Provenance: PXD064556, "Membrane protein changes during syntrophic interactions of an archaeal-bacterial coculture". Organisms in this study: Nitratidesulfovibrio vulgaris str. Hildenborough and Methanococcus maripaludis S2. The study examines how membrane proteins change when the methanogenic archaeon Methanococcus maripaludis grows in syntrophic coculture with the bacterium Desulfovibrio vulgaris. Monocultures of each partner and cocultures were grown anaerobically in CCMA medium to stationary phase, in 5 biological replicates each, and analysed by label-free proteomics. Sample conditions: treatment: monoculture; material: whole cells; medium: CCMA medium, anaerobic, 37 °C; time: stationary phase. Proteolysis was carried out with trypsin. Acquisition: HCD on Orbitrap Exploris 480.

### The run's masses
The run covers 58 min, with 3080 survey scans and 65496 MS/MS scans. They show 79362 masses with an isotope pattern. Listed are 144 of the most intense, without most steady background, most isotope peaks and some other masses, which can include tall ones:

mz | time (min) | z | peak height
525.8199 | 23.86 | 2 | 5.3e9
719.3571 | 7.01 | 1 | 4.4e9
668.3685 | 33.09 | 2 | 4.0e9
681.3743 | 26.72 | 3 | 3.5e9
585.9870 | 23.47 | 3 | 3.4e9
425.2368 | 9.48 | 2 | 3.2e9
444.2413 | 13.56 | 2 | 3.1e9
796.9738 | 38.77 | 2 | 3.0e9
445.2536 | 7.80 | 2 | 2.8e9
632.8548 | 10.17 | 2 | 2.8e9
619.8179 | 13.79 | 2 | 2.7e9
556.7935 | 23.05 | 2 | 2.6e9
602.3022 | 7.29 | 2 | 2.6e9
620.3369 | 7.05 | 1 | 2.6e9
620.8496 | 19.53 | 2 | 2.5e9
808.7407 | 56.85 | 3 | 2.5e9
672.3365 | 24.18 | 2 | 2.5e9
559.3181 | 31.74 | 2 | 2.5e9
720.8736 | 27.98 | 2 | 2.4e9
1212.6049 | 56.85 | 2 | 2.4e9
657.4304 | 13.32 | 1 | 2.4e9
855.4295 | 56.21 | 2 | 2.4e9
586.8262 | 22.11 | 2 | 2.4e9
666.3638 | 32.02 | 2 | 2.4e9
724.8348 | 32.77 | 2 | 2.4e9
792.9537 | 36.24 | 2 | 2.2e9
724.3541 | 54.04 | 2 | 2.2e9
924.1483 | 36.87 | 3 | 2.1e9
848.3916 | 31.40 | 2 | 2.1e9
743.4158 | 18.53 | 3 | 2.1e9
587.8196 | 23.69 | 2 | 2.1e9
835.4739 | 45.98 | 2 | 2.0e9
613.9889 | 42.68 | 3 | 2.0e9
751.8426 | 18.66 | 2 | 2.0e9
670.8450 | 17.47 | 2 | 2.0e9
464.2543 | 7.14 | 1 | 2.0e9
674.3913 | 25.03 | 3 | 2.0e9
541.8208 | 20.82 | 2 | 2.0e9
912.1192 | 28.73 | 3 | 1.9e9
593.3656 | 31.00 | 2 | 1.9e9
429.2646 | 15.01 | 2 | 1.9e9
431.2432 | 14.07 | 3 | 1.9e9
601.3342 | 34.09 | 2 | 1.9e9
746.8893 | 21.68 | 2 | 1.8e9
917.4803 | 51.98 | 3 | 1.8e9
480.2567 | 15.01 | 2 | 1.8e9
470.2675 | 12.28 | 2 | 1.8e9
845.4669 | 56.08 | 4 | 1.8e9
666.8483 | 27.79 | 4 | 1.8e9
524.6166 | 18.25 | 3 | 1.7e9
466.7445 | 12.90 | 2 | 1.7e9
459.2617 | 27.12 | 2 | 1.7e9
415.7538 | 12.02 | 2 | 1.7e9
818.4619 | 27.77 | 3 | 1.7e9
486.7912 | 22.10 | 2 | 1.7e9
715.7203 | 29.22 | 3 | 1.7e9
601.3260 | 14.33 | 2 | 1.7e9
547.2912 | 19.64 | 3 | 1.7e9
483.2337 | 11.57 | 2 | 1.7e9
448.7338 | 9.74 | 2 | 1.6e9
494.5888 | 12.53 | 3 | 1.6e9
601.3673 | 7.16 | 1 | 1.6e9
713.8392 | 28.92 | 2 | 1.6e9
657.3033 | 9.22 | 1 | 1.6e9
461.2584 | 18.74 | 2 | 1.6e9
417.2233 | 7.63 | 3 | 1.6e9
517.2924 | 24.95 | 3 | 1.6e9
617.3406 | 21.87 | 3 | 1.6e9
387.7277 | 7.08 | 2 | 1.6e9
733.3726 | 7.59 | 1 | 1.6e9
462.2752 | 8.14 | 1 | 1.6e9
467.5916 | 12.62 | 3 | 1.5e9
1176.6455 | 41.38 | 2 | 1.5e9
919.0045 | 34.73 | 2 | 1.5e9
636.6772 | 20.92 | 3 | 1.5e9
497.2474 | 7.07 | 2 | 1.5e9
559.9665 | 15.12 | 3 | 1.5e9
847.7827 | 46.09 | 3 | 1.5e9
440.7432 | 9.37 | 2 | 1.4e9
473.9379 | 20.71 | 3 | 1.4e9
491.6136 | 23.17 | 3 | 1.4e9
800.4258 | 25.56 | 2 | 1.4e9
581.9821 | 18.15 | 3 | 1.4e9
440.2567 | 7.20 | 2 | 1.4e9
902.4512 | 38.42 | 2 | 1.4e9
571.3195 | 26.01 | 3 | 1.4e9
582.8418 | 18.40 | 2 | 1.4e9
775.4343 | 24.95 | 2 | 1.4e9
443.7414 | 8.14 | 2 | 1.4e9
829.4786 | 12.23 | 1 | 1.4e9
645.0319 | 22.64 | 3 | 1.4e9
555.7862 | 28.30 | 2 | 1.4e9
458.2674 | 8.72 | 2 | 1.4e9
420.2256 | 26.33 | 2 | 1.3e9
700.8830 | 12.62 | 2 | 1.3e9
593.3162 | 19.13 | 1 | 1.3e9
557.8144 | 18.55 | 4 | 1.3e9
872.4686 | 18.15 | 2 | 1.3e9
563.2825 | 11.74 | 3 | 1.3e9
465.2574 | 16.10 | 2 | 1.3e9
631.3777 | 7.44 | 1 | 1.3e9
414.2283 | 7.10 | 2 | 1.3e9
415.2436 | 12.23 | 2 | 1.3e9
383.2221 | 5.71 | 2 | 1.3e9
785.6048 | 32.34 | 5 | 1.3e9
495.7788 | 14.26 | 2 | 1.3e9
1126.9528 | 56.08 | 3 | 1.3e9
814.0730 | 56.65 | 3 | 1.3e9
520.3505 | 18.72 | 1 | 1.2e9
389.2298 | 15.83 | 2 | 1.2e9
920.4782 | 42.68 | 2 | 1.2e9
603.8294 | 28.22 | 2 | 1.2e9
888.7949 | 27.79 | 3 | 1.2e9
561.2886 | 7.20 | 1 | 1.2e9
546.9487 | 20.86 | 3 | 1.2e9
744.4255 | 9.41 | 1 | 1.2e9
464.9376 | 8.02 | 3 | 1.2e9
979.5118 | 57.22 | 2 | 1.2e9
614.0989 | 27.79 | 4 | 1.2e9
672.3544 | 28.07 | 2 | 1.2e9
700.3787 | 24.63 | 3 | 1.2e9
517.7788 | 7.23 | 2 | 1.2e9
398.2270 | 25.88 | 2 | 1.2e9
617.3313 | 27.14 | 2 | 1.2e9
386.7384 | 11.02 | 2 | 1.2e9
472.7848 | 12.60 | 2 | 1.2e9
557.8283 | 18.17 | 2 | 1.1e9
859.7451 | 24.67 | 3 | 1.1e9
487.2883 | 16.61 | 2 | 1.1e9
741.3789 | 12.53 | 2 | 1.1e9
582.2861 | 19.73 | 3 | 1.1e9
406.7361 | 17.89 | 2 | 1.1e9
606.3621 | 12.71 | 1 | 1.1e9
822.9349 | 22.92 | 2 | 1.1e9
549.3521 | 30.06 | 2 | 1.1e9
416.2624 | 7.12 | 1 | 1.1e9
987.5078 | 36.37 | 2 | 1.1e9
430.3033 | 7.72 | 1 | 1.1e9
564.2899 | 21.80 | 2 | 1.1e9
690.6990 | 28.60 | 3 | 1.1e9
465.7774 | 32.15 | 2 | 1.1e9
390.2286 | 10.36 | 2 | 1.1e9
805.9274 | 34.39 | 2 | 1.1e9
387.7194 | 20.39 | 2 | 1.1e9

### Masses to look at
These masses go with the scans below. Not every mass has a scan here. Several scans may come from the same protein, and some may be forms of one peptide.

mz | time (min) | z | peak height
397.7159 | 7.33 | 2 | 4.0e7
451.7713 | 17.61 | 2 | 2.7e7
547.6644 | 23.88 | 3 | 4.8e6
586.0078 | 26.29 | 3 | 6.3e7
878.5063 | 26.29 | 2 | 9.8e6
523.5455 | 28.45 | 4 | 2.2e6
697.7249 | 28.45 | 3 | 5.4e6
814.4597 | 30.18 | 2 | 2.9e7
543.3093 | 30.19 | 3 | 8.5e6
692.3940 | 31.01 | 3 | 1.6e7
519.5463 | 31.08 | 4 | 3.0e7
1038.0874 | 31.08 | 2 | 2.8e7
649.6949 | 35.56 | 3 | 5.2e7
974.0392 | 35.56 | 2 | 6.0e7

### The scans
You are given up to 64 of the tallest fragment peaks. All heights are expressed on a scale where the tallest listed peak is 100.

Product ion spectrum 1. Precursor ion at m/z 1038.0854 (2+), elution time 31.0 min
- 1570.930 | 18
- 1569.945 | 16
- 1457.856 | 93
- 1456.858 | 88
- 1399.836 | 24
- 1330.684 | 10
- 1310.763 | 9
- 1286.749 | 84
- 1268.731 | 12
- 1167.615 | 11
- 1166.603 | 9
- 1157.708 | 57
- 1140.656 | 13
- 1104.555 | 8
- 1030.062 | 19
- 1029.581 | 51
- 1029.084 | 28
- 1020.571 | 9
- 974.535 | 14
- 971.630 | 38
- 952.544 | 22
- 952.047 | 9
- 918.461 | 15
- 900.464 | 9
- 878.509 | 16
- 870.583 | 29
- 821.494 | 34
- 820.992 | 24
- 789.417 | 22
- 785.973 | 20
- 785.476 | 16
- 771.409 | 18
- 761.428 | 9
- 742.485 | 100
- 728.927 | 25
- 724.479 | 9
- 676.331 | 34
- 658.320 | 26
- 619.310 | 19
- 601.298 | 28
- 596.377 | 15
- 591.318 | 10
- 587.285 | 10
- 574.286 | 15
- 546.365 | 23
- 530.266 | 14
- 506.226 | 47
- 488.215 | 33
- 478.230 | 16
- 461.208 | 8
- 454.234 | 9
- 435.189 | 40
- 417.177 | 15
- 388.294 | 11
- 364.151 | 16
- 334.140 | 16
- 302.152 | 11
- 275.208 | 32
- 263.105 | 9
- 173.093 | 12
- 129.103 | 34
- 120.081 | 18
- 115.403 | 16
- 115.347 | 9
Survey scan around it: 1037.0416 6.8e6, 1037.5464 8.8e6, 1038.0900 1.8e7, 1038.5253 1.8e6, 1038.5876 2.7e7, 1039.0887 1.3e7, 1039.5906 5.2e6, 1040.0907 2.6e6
Matches:
#1 ATFDALGIEWTKPVGTIKK (0.99)
From: 5,10-methylenetetrahydromethanopterin reductase (mer, Q6M159)
Fragment assignments: 275.208 = y2 | 388.294 = y3 | 546.365 = y5 | 742.485 = y7 | 870.583 = y8 | 971.630 = y9 | 1157.708 = y10 | 1286.749 = y11 | 1399.836 = y12 | 1456.858 = y13 | 728.927 = y13++ | 1569.945 = y14 | 785.476 = y14++ | 820.992 = y15++ | 878.509 = y16++ | 952.047 = y17++ | 173.093 = b2 | 435.189 = b4 | 506.226 = b5 | 619.310 = b6 | 676.331 = b7 | 789.417 = b8 | 918.461 = b9 | 129.103 = y1-H2O | 724.479 = y7-H2O | 1268.731 = y11-H2O | 302.152 = b3-H2O | 417.177 = b4-H2O | 488.215 = b5-H2O | 601.298 = b6-H2O | 658.320 = b7-H2O | 771.409 = b8-H2O | 478.230 = a5 | 591.318 = a6 | 1029.084 = parent-H2O++ | 1029.581 = parent-NH3++ | 263.105 = internal FD | 334.140 = internal FDA | 364.151 = internal TFD | 530.266 = internal IEWT | 596.377 = internal PVGTIK | 120.081 = imm. F | 785.973 = y14++ isotope | 821.494 = y15++ isotope | 1457.856 = y13 isotope

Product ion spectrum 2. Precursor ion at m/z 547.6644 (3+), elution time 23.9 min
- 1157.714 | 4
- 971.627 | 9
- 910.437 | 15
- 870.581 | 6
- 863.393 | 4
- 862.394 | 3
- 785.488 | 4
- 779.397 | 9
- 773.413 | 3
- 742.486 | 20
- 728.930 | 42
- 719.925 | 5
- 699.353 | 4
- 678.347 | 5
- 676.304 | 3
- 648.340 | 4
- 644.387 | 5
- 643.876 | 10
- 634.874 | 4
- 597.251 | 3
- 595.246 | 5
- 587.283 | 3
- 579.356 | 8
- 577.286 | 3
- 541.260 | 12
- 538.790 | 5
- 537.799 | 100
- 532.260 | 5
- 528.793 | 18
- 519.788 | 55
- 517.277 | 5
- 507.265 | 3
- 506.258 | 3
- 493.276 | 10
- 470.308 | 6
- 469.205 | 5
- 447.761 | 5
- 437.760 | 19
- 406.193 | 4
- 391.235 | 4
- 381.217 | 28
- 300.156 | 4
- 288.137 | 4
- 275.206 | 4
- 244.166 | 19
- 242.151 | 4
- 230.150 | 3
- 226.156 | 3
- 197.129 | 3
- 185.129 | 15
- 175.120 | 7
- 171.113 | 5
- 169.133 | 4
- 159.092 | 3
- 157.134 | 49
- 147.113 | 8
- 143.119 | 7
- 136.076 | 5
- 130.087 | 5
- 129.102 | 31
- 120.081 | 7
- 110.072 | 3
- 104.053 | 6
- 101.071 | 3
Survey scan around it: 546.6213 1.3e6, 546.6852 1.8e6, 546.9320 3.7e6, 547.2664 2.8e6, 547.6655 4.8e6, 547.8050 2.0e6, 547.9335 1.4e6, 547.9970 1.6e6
Against scan 1, this peptide measures about 434.18 Da lighter. Shared peaks include that scan's y2, y7, y8, y9, y10 and y13++. Moved by the same mass: scan 1's b6 to 185.129 (b2 here), b7 to 242.151 (b3 here).
Matches:
#1 ALGIEWTKPVGTIKK (0.99)
From: 5,10-methylenetetrahydromethanopterin reductase (mer, Q6M159)
Fragment assignments: 147.113 = y1 | 275.206 = y2 | 742.486 = y7 | 870.581 = y8 | 971.627 = y9 | 1157.714 = y10 | 579.356 = y10++ | 643.876 = y11++ | 728.930 = y13++ | 185.129 = b2 | 242.151 = b3 | 129.102 = y1-H2O | 130.087 = y1-NH3 | 634.874 = y11-H2O++ | 719.925 = y13-H2O++ | 157.134 = a2 | 300.156 = internal GIE | 159.092 = imm. W

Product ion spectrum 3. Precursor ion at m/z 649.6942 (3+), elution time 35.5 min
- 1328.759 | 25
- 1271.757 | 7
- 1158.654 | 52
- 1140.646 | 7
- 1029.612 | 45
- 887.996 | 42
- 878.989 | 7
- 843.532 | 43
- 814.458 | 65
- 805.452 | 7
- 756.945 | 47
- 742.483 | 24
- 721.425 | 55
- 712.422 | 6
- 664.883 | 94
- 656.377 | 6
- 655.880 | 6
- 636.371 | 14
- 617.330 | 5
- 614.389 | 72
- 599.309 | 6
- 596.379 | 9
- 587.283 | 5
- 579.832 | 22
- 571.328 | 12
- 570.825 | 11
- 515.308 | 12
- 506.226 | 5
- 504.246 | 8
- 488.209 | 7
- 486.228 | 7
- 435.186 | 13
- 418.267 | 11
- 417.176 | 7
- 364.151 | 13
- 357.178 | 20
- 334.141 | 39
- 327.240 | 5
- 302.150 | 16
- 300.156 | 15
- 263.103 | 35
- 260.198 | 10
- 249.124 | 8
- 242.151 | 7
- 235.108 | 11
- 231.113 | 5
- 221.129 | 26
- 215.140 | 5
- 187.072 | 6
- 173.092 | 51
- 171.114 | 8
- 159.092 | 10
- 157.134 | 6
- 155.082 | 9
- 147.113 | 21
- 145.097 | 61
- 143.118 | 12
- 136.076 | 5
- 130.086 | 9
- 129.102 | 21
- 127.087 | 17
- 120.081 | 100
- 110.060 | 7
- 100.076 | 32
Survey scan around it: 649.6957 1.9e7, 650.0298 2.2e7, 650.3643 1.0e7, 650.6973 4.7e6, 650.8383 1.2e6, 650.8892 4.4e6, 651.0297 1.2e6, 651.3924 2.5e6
Against scan 1, this peptide measures about 128.10 Da lighter. Shared peaks include scan 1's b2, b4 and b5. Shifted by that mass: that scan's y2 to 147.113 (y1 here), y3 to 260.198 (y2 here), y5 to 418.267 (y4 here), y7 to 614.389 (y6 here), y8 to 742.483 (y7 here).
Matches:
#1 ATFDALGIEWTKPVGTIK (0.99)
From: 5,10-methylenetetrahydromethanopterin reductase (mer, Q6M159)
Fragment assignments: 147.113 = y1 | 260.198 = y2 | 418.267 = y4 | 614.389 = y6 | 742.483 = y7 | 843.532 = y8 | 1029.612 = y9 | 515.308 = y9++ | 1158.654 = y10 | 579.832 = y10++ | 636.371 = y11++ | 1328.759 = y12 | 664.883 = y12++ | 721.425 = y13++ | 756.945 = y14++ | 814.458 = y15++ | 887.996 = y16++ | 173.092 = b2 | 435.186 = b4 | 506.226 = b5 | 129.102 = y1-H2O | 130.086 = y1-NH3 | 596.379 = y6-H2O | 1140.646 = y10-H2O | 570.825 = y10-H2O++ | 655.880 = y12-H2O++ | 656.377 = y12-NH3++ | 712.422 = y13-H2O++ | 805.452 = y15-H2O++ | 878.989 = y16-H2O++ | 155.082 = b2-H2O | 302.150 = b3-H2O | 417.176 = b4-H2O | 145.097 = a2 | 143.118 = internal LG-CO | 171.114 = internal LG | 187.072 = internal DA | 215.140 = internal TI | 221.129 = internal TF-CO | 231.113 = internal TF-H2O | 235.108 = internal FD-CO | 242.151 = internal ALG | 249.124 = internal TF | 263.103 = internal FD | 300.156 = internal DAL | 334.141 = internal FDA | 357.178 = internal DALG | 364.151 = internal TFD | 120.081 = imm. F | 159.092 = imm. W | 571.328 = y10-H2O++ isotope

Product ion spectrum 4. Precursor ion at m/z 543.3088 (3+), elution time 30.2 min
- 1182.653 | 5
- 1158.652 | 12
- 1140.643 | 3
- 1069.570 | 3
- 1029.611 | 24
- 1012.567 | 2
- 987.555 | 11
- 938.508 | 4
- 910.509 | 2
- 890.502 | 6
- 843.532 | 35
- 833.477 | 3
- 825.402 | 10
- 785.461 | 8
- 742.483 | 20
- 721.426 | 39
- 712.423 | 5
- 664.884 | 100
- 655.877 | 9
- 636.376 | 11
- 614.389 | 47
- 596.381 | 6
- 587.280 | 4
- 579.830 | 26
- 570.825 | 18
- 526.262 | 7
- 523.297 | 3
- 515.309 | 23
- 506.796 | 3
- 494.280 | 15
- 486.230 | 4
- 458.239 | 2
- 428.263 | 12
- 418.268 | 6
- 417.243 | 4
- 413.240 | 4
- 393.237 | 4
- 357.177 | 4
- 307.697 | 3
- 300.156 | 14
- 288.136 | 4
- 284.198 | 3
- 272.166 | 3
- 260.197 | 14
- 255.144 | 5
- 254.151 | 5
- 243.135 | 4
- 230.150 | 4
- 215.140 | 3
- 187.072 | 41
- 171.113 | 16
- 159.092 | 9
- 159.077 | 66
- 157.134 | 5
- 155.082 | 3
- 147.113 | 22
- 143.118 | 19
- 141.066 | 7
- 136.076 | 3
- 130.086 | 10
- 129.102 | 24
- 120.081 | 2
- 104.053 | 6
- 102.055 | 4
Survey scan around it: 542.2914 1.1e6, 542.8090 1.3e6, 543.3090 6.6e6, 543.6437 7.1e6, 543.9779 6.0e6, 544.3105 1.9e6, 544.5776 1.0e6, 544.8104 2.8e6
Compared with scan 3, the neutral mass is about 319.16 Da lighter. Recurring here: scan 3's y8, y9, y9++, y10, y10++, y11++, y12++ and y13++. Moved by the same mass: that scan's b5 to 187.072 (b2 here).
Matches:
#1 DALGIEWTKPVGTIK (0.99)
From: 5,10-methylenetetrahydromethanopterin reductase (mer, Q6M159)
Fragment assignments: 147.113 = y1 | 260.197 = y2 | 418.268 = y4 | 614.389 = y6 | 307.697 = y6++ | 742.483 = y7 | 843.532 = y8 | 1029.611 = y9 | 515.309 = y9++ | 1158.652 = y10 | 579.830 = y10++ | 636.376 = y11++ | 664.884 = y12++ | 721.426 = y13++ | 187.072 = b2 | 300.156 = b3 | 357.177 = b4 | 129.102 = y1-H2O | 130.086 = y1-NH3 | 596.381 = y6-H2O | 506.796 = y9-NH3++ | 1140.643 = y10-H2O | 570.825 = y10-H2O++ | 655.877 = y12-H2O++ | 712.423 = y13-H2O++ | 159.077 = a2 | 143.118 = internal LG-CO | 171.113 = internal LG | 215.140 = internal TI | 230.150 = internal TK | 243.135 = internal IE | 254.151 = internal PVG | 284.198 = internal LGI | 288.136 = internal WT | 413.240 = internal LGIE | 102.055 = imm. E | 159.092 = imm. W

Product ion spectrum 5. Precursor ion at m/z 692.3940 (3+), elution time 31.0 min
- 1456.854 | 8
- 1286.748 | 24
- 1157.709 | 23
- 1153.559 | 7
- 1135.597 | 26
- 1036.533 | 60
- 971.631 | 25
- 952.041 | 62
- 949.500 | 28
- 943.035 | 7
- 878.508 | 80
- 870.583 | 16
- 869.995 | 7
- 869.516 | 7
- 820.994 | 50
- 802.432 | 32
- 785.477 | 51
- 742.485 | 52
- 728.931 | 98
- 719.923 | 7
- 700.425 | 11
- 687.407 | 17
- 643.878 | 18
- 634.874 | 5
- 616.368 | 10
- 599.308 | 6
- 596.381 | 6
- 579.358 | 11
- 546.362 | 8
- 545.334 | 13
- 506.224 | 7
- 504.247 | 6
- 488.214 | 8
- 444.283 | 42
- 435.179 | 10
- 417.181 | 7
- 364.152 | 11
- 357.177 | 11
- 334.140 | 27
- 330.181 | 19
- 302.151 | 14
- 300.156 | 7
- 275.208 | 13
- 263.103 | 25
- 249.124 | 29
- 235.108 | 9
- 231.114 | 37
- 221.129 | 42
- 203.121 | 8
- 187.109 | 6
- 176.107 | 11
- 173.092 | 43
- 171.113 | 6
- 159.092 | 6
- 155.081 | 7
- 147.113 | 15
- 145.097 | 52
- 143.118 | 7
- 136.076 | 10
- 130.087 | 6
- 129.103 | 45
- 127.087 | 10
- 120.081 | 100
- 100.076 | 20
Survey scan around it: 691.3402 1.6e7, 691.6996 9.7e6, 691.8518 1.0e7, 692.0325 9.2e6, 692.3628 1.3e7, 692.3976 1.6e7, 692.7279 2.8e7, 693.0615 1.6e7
Same neutral mass as scan 1, in a different charge state and at about the same time. Recurring here: that scan's y10, y11, y13, y13++, y14++, y15++, y16++ and y17++.
Matches:
#1 ATFDALGIEWTKPVGTIKK (0.99)
From: 5,10-methylenetetrahydromethanopterin reductase (mer, Q6M159)
Fragment assignments: 147.113 = y1 | 275.208 = y2 | 546.362 = y5 | 742.485 = y7 | 870.583 = y8 | 971.631 = y9 | 1157.709 = y10 | 579.358 = y10++ | 1286.748 = y11 | 643.878 = y11++ | 700.425 = y12++ | 1456.854 = y13 | 728.931 = y13++ | 785.477 = y14++ | 820.994 = y15++ | 878.508 = y16++ | 952.041 = y17++ | 173.092 = b2 | 506.224 = b5 | 129.103 = y1-H2O | 130.087 = y1-NH3 | 634.874 = y11-H2O++ | 719.923 = y13-H2O++ | 869.995 = y16-NH3++ | 943.035 = y17-H2O++ | 155.081 = b2-H2O | 302.151 = b3-H2O | 417.181 = b4-H2O | 488.214 = b5-H2O | 145.097 = a2 | 143.118 = internal LG-CO | 171.113 = internal LG | 235.108 = internal FD-CO | 263.103 = internal FD | 300.156 = internal DAL | 334.140 = internal FDA | 357.177 = internal DALG | 364.152 = internal TFD | 596.381 = internal PVGTIK | 120.081 = imm. F | 159.092 = imm. W
Probable second peptide in the scan: FTVSFDAATPSIK, 2+, precursor 692.36. Ions: 249.124 = b2 | 444.283 = y4 | 545.334 = y5 | 616.368 = y6 | 687.407 = y7 | 802.432 = y8 | 949.500 = y9 | 1036.533 = y10 | 1135.597 = y11

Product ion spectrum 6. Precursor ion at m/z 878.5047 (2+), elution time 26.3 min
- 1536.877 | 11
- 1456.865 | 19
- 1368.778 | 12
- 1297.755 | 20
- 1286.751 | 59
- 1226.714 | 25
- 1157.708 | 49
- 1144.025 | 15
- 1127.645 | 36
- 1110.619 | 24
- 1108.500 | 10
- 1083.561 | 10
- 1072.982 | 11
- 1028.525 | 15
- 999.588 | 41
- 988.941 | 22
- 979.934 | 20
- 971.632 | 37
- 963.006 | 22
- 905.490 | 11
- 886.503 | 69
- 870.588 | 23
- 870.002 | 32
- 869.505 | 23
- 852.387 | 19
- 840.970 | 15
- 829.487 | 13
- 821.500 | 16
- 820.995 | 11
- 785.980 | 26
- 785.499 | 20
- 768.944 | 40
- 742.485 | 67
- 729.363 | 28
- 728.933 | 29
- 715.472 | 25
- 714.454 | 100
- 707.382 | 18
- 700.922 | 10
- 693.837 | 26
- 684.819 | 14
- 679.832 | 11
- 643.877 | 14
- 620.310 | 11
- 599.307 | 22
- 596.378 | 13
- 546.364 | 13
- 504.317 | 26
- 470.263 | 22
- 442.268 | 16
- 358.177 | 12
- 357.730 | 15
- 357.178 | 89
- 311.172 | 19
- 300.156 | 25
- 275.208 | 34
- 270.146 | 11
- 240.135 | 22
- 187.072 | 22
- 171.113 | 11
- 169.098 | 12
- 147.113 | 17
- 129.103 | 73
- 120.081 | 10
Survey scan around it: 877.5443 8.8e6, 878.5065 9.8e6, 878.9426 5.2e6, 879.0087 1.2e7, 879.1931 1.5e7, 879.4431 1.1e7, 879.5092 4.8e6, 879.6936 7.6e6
Compared with scan 2, this peptide measures about 115.02 Da heavier. Recurring here: scan 2's y1, y2, y7, y8, y9, y10, y11++ and y13++. Shifted by that mass: that scan's b2 to 300.156 (b3 here), b3 to 357.178 (b4 here).
Matches:
#1 DALGIEWTKPVGTIKK (0.99)
From: 5,10-methylenetetrahydromethanopterin reductase (mer, Q6M159)
Fragment assignments: 147.113 = y1 | 275.208 = y2 | 546.364 = y5 | 742.485 = y7 | 870.588 = y8 | 971.632 = y9 | 1157.708 = y10 | 1286.751 = y11 | 643.877 = y11++ | 1456.865 = y13 | 728.933 = y13++ | 820.995 = y15++ | 187.072 = b2 | 300.156 = b3 | 357.178 = b4 | 470.263 = b5 | 599.307 = b6 | 129.103 = y1-H2O | 442.268 = a5 | 869.505 = parent-H2O++ | 870.002 = parent-NH3++ | 596.378 = internal PVGTIK | 821.500 = y15++ isotope

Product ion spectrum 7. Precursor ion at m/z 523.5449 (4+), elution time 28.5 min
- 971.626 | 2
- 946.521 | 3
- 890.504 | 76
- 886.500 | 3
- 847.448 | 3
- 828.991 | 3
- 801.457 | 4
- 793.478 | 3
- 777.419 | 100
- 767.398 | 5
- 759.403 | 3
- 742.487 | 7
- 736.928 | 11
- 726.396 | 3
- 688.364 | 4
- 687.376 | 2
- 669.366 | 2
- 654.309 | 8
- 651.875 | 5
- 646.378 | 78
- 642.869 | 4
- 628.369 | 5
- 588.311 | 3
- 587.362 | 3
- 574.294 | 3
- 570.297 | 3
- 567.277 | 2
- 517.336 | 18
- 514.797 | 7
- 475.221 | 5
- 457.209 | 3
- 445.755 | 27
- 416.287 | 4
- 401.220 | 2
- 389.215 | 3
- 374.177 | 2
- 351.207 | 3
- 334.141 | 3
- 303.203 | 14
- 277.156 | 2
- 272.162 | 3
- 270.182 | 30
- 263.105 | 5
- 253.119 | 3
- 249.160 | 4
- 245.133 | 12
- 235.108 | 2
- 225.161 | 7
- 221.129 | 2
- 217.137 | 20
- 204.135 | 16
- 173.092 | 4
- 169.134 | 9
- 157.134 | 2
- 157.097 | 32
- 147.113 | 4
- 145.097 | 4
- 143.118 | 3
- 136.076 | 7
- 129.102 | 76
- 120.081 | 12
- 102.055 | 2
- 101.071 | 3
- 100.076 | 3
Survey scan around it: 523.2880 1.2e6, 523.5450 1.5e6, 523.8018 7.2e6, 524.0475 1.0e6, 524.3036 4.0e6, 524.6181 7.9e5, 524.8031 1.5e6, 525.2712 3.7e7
Matches:
#1 ATFDALGIEW(ox)TKPVGTIKK (0.40)
From: 5,10-methylenetetrahydromethanopterin reductase (mer, Q6M159), if the peptide is right
Fragment assignments: 147.113 = y1 | 742.487 = y7 | 971.626 = y9 | 587.362 = y10++ | 651.875 = y11++ | 736.928 = y13++ | 793.478 = y14++ | 828.991 = y15++ | 886.500 = y16++ | 173.092 = b2 | 129.102 = y1-H2O | 642.869 = y11-H2O++ | 145.097 = a2 | 102.055 = imm. E | 120.081 = imm. F

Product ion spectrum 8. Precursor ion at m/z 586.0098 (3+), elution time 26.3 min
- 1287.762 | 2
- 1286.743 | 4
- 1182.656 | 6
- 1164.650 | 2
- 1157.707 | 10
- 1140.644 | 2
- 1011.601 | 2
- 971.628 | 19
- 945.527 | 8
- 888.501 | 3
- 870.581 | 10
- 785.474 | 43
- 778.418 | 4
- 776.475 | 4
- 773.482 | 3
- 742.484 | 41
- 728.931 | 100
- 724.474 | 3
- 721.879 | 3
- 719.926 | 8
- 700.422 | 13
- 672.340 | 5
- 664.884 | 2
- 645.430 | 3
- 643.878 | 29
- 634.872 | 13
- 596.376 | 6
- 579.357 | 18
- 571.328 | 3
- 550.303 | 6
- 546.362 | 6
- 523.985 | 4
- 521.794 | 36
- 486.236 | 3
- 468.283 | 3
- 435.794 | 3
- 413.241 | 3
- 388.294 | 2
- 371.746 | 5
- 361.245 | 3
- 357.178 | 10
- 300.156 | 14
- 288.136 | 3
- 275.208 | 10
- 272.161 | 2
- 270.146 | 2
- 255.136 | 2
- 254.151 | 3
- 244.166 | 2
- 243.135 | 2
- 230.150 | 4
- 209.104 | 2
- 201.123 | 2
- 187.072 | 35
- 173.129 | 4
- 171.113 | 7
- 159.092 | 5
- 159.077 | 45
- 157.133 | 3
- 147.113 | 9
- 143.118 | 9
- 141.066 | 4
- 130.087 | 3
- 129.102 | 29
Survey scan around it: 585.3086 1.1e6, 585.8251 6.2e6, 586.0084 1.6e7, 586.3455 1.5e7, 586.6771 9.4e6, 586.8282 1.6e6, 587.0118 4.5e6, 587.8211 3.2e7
The same neutral mass as scan 6, in a different charge state and at about the same time. Recurring here: that scan's y5, y7, y8, y9, y10, y11, y11++ and y13++.
Matches:
#1 DALGIEWTKPVGTIKK (0.99)
From: 5,10-methylenetetrahydromethanopterin reductase (mer, Q6M159)
Fragment assignments: 147.113 = y1 | 275.208 = y2 | 388.294 = y3 | 546.362 = y5 | 645.430 = y6 | 742.484 = y7 | 371.746 = y7++ | 870.581 = y8 | 435.794 = y8++ | 971.628 = y9 | 1157.707 = y10 | 579.357 = y10++ | 1286.743 = y11 | 643.878 = y11++ | 700.422 = y12++ | 728.931 = y13++ | 785.474 = y14++ | 523.985 = y14+++ | 187.072 = b2 | 300.156 = b3 | 357.178 = b4 | 129.102 = y1-H2O | 130.087 = y1-NH3 | 724.474 = y7-H2O | 634.872 = y11-H2O++ | 719.926 = y13-H2O++ | 776.475 = y14-H2O++ | 159.077 = a2 | 272.161 = a3 | 143.118 = internal LG-CO | 171.113 = internal LG | 230.150 = internal TK | 243.135 = internal IE | 254.151 = internal PVG | 288.136 = internal WT | 413.241 = internal LGIE | 468.283 = internal PVGTI | 486.236 = internal GIEW | 596.376 = internal PVGTIK | 159.092 = imm. W

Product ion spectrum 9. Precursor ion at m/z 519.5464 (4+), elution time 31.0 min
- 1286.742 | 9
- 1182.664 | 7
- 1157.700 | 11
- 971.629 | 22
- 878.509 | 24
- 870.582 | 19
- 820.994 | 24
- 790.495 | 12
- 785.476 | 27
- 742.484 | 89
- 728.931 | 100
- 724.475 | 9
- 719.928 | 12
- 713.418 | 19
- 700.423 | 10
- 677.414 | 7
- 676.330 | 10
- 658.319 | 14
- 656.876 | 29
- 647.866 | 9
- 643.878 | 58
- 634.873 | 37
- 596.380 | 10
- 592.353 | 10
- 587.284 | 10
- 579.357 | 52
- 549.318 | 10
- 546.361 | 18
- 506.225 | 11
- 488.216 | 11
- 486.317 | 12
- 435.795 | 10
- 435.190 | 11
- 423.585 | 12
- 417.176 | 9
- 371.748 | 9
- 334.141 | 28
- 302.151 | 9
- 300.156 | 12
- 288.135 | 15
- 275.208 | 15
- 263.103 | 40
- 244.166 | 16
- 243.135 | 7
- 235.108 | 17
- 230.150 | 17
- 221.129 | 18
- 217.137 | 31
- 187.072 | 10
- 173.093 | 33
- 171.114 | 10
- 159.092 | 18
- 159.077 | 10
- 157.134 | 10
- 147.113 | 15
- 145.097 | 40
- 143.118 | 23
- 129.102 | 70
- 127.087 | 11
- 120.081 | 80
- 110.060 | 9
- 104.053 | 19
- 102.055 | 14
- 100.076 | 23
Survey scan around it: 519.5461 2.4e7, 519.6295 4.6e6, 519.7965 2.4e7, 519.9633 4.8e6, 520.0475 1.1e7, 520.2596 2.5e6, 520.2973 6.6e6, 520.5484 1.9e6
Same neutral mass as scan 1, in a different charge state and at about the same time. Recurring here: that scan's y8, y9, y10, y11, y13++, y14++, y15++ and y16++.
Matches:
#1 ATFDALGIEWTKPVGTIKK (0.99)
From: 5,10-methylenetetrahydromethanopterin reductase (mer, Q6M159)
Fragment assignments: 147.113 = y1 | 275.208 = y2 | 546.361 = y5 | 742.484 = y7 | 371.748 = y7++ | 870.582 = y8 | 435.795 = y8++ | 971.629 = y9 | 486.317 = y9++ | 1157.700 = y10 | 579.357 = y10++ | 1286.742 = y11 | 643.878 = y11++ | 700.423 = y12++ | 728.931 = y13++ | 785.476 = y14++ | 820.994 = y15++ | 878.509 = y16++ | 173.093 = b2 | 435.190 = b4 | 506.225 = b5 | 676.330 = b7 | 129.102 = y1-H2O | 724.475 = y7-H2O | 634.873 = y11-H2O++ | 719.928 = y13-H2O++ | 302.151 = b3-H2O | 417.176 = b4-H2O | 488.216 = b5-H2O | 658.319 = b7-H2O | 145.097 = a2 | 143.118 = internal LG-CO | 159.077 = internal GT | 171.114 = internal LG | 187.072 = internal DA | 230.150 = internal TK | 235.108 = internal FD-CO | 243.135 = internal IE | 263.103 = internal FD | 288.135 = internal WT | 300.156 = internal DAL | 334.141 = internal FDA | 596.380 = internal PVGTIK | 102.055 = imm. E | 120.081 = imm. F | 159.092 = imm. W

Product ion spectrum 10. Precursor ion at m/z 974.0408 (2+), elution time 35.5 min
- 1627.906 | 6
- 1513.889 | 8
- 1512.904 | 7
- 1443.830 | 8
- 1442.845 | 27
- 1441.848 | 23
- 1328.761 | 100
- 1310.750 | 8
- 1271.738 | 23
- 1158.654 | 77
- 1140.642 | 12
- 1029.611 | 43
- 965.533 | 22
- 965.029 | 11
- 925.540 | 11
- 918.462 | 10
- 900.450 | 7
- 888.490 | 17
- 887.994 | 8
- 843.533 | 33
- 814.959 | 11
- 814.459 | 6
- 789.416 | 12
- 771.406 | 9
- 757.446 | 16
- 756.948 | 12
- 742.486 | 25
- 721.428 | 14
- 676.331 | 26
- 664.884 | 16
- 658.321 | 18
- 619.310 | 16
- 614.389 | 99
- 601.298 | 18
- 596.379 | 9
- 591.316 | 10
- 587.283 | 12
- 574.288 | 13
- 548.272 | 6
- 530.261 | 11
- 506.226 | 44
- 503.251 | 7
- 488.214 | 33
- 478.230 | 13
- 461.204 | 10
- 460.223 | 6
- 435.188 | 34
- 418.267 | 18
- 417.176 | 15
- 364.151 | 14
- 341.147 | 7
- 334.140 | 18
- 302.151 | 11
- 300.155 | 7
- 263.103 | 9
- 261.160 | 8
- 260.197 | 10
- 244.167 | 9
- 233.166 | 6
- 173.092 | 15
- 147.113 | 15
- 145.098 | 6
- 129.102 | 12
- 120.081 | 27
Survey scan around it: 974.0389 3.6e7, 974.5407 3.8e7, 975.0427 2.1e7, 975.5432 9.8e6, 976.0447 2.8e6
Same neutral mass as scan 3, at another charge and at about the same time. Recurring here: that scan's y9, y10, y12, y12++, y13++, y14++, y15++ and y16++.
Matches:
#1 ATFDALGIEWTKPVGTIK (0.99)
From: 5,10-methylenetetrahydromethanopterin reductase (mer, Q6M159)
Fragment assignments: 147.113 = y1 | 260.197 = y2 | 418.267 = y4 | 614.389 = y6 | 742.486 = y7 | 843.533 = y8 | 1029.611 = y9 | 1158.654 = y10 | 1271.738 = y11 | 1328.761 = y12 | 664.884 = y12++ | 1441.848 = y13 | 721.428 = y13++ | 756.948 = y14++ | 1627.906 = y15 | 814.459 = y15++ | 887.994 = y16++ | 173.092 = b2 | 435.188 = b4 | 506.226 = b5 | 619.310 = b6 | 676.331 = b7 | 789.416 = b8 | 918.462 = b9 | 129.102 = y1-H2O | 596.379 = y6-H2O | 1140.642 = y10-H2O | 1310.750 = y12-H2O | 302.151 = b3-H2O | 417.176 = b4-H2O | 488.214 = b5-H2O | 601.298 = b6-H2O | 658.321 = b7-H2O | 771.406 = b8-H2O | 900.450 = b9-H2O | 145.098 = a2 | 478.230 = a5 | 591.316 = a6 | 965.029 = parent-H2O++ | 263.103 = internal FD | 300.155 = internal DAL | 334.140 = internal FDA | 364.151 = internal TFD | 530.261 = internal IEWT | 120.081 = imm. F | 757.446 = y14++ isotope | 814.959 = y15++ isotope | 888.490 = y16++ isotope | 965.533 = parent-H2O++ isotope | 1442.845 = y13 isotope

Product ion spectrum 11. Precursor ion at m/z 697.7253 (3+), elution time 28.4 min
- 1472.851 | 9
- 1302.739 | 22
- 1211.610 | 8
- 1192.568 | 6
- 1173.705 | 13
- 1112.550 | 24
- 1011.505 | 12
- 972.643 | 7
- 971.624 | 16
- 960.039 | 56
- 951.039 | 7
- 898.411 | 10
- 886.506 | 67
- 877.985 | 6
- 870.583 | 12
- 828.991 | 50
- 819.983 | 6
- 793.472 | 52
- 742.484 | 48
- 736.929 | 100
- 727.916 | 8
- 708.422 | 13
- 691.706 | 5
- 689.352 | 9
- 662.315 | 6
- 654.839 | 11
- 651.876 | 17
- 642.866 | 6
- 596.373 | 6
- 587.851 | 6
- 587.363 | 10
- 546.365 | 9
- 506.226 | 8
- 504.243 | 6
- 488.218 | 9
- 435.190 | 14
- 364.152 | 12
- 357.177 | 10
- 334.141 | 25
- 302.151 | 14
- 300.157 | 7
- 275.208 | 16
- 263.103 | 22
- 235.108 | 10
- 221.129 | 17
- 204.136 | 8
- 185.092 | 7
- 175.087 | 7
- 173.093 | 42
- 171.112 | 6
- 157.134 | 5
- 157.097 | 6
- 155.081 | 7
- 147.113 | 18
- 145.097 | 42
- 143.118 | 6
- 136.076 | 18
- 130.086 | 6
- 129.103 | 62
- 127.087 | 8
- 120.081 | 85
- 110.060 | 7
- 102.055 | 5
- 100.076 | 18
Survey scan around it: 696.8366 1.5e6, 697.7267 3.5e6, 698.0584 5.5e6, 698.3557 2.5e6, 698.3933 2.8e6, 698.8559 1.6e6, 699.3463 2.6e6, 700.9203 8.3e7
Compared with scan 5, the neutral mass is about 15.99 Da heavier. Shared peaks include that scan's b2, b5, y1, y2, y5, y7, y8 and y9. Shifted by that mass, divided by the ion's charge: scan 5's y10 to 1173.705, y11 to 1302.739, y11++ to 651.876, y12++ to 708.422, y13 to 1472.851.
Matches:
#1 ATFDALGIEW(ox)TKPVGTIKK (0.90)
From: 5,10-methylenetetrahydromethanopterin reductase (mer, Q6M159)
Fragment assignments: 147.113 = y1 | 275.208 = y2 | 546.365 = y5 | 742.484 = y7 | 870.583 = y8 | 971.624 = y9 | 1173.705 = y10 | 1302.739 = y11 | 651.876 = y11++ | 708.422 = y12++ | 1472.851 = y13 | 736.929 = y13++ | 793.472 = y14++ | 828.991 = y15++ | 886.506 = y16++ | 960.039 = y17++ | 173.093 = b2 | 435.190 = b4 | 506.226 = b5 | 129.103 = y1-H2O | 130.086 = y1-NH3 | 642.866 = y11-H2O++ | 819.983 = y15-H2O++ | 877.985 = y16-NH3++ | 951.039 = y17-H2O++ | 155.081 = b2-H2O | 302.151 = b3-H2O | 488.218 = b5-H2O | 145.097 = a2 | 143.118 = internal LG-CO | 157.097 = internal VG | 171.112 = internal LG | 235.108 = internal FD-CO | 263.103 = internal FD | 300.157 = internal DAL | 334.141 = internal FDA | 357.177 = internal DALG | 364.152 = internal TFD | 102.055 = imm. E | 120.081 = imm. F

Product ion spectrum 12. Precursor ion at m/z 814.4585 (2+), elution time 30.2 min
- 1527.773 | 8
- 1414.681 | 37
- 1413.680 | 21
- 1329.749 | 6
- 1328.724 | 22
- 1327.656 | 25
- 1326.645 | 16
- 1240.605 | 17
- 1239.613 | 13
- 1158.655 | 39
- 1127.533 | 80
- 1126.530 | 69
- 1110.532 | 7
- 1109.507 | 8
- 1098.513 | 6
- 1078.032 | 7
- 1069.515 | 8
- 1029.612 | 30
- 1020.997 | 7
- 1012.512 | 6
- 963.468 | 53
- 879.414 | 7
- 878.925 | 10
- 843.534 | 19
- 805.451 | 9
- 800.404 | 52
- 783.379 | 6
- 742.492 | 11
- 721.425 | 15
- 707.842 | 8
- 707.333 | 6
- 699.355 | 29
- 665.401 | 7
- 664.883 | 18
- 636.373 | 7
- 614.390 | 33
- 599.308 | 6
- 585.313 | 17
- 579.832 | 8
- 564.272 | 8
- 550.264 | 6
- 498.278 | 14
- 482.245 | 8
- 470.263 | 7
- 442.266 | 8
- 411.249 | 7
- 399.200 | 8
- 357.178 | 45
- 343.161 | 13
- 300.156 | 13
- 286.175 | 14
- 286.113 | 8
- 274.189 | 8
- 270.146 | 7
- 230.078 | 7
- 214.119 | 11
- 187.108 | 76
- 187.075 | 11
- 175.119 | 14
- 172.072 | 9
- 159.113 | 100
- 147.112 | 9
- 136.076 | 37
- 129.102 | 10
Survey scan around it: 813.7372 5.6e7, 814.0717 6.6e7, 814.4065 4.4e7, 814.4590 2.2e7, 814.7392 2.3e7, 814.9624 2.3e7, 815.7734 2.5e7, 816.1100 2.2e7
Same neutral mass as scan 4, in a different charge state and at about the same time. The peaks in common include scan 4's y6, y8, y9, y10, y10++, y11++, y12++ and y13++.
Matches:
#1 DALGIEWTKPVGTIK (0.99)
From: 5,10-methylenetetrahydromethanopterin reductase (mer, Q6M159)
Fragment assignments: 147.112 = y1 | 614.390 = y6 | 843.534 = y8 | 1029.612 = y9 | 1158.655 = y10 | 579.832 = y10++ | 636.373 = y11++ | 664.883 = y12++ | 721.425 = y13++ | 300.156 = b3 | 357.178 = b4 | 470.263 = b5 | 599.308 = b6 | 129.102 = y1-H2O | 442.266 = a5 | 805.451 = parent-H2O++

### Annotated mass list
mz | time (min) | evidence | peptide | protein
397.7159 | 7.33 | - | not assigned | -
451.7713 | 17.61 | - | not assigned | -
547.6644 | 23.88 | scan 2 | ALGIEWTKPVGTIKK | mer
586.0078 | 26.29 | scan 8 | DALGIEWTKPVGTIKK | mer
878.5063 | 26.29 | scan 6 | DALGIEWTKPVGTIKK | mer
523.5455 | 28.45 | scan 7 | ATFDALGIEW(ox)TKPVGTIKK (only a guess) | mer, if the peptide is right
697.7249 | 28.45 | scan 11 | ATFDALGIEW(ox)TKPVGTIKK | mer
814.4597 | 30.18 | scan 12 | DALGIEWTKPVGTIK | mer
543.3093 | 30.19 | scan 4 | DALGIEWTKPVGTIK | mer
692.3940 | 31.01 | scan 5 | ATFDALGIEWTKPVGTIKK | mer
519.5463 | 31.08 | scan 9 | ATFDALGIEWTKPVGTIKK | mer
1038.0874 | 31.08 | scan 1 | ATFDALGIEWTKPVGTIKK | mer
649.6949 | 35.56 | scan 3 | ATFDALGIEWTKPVGTIK | mer
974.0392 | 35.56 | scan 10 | ATFDALGIEWTKPVGTIK | mer

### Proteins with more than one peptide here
- Scans 1, 2, 3, 4, 5, 6, 8, 9, 10, 11 and 12: 5 peptides of 5,10-methylenetetrahydromethanopterin reductase (mer, Q6M159). These scans cover residues 98-116 of its 320 residues. Scan 7 may belong here too.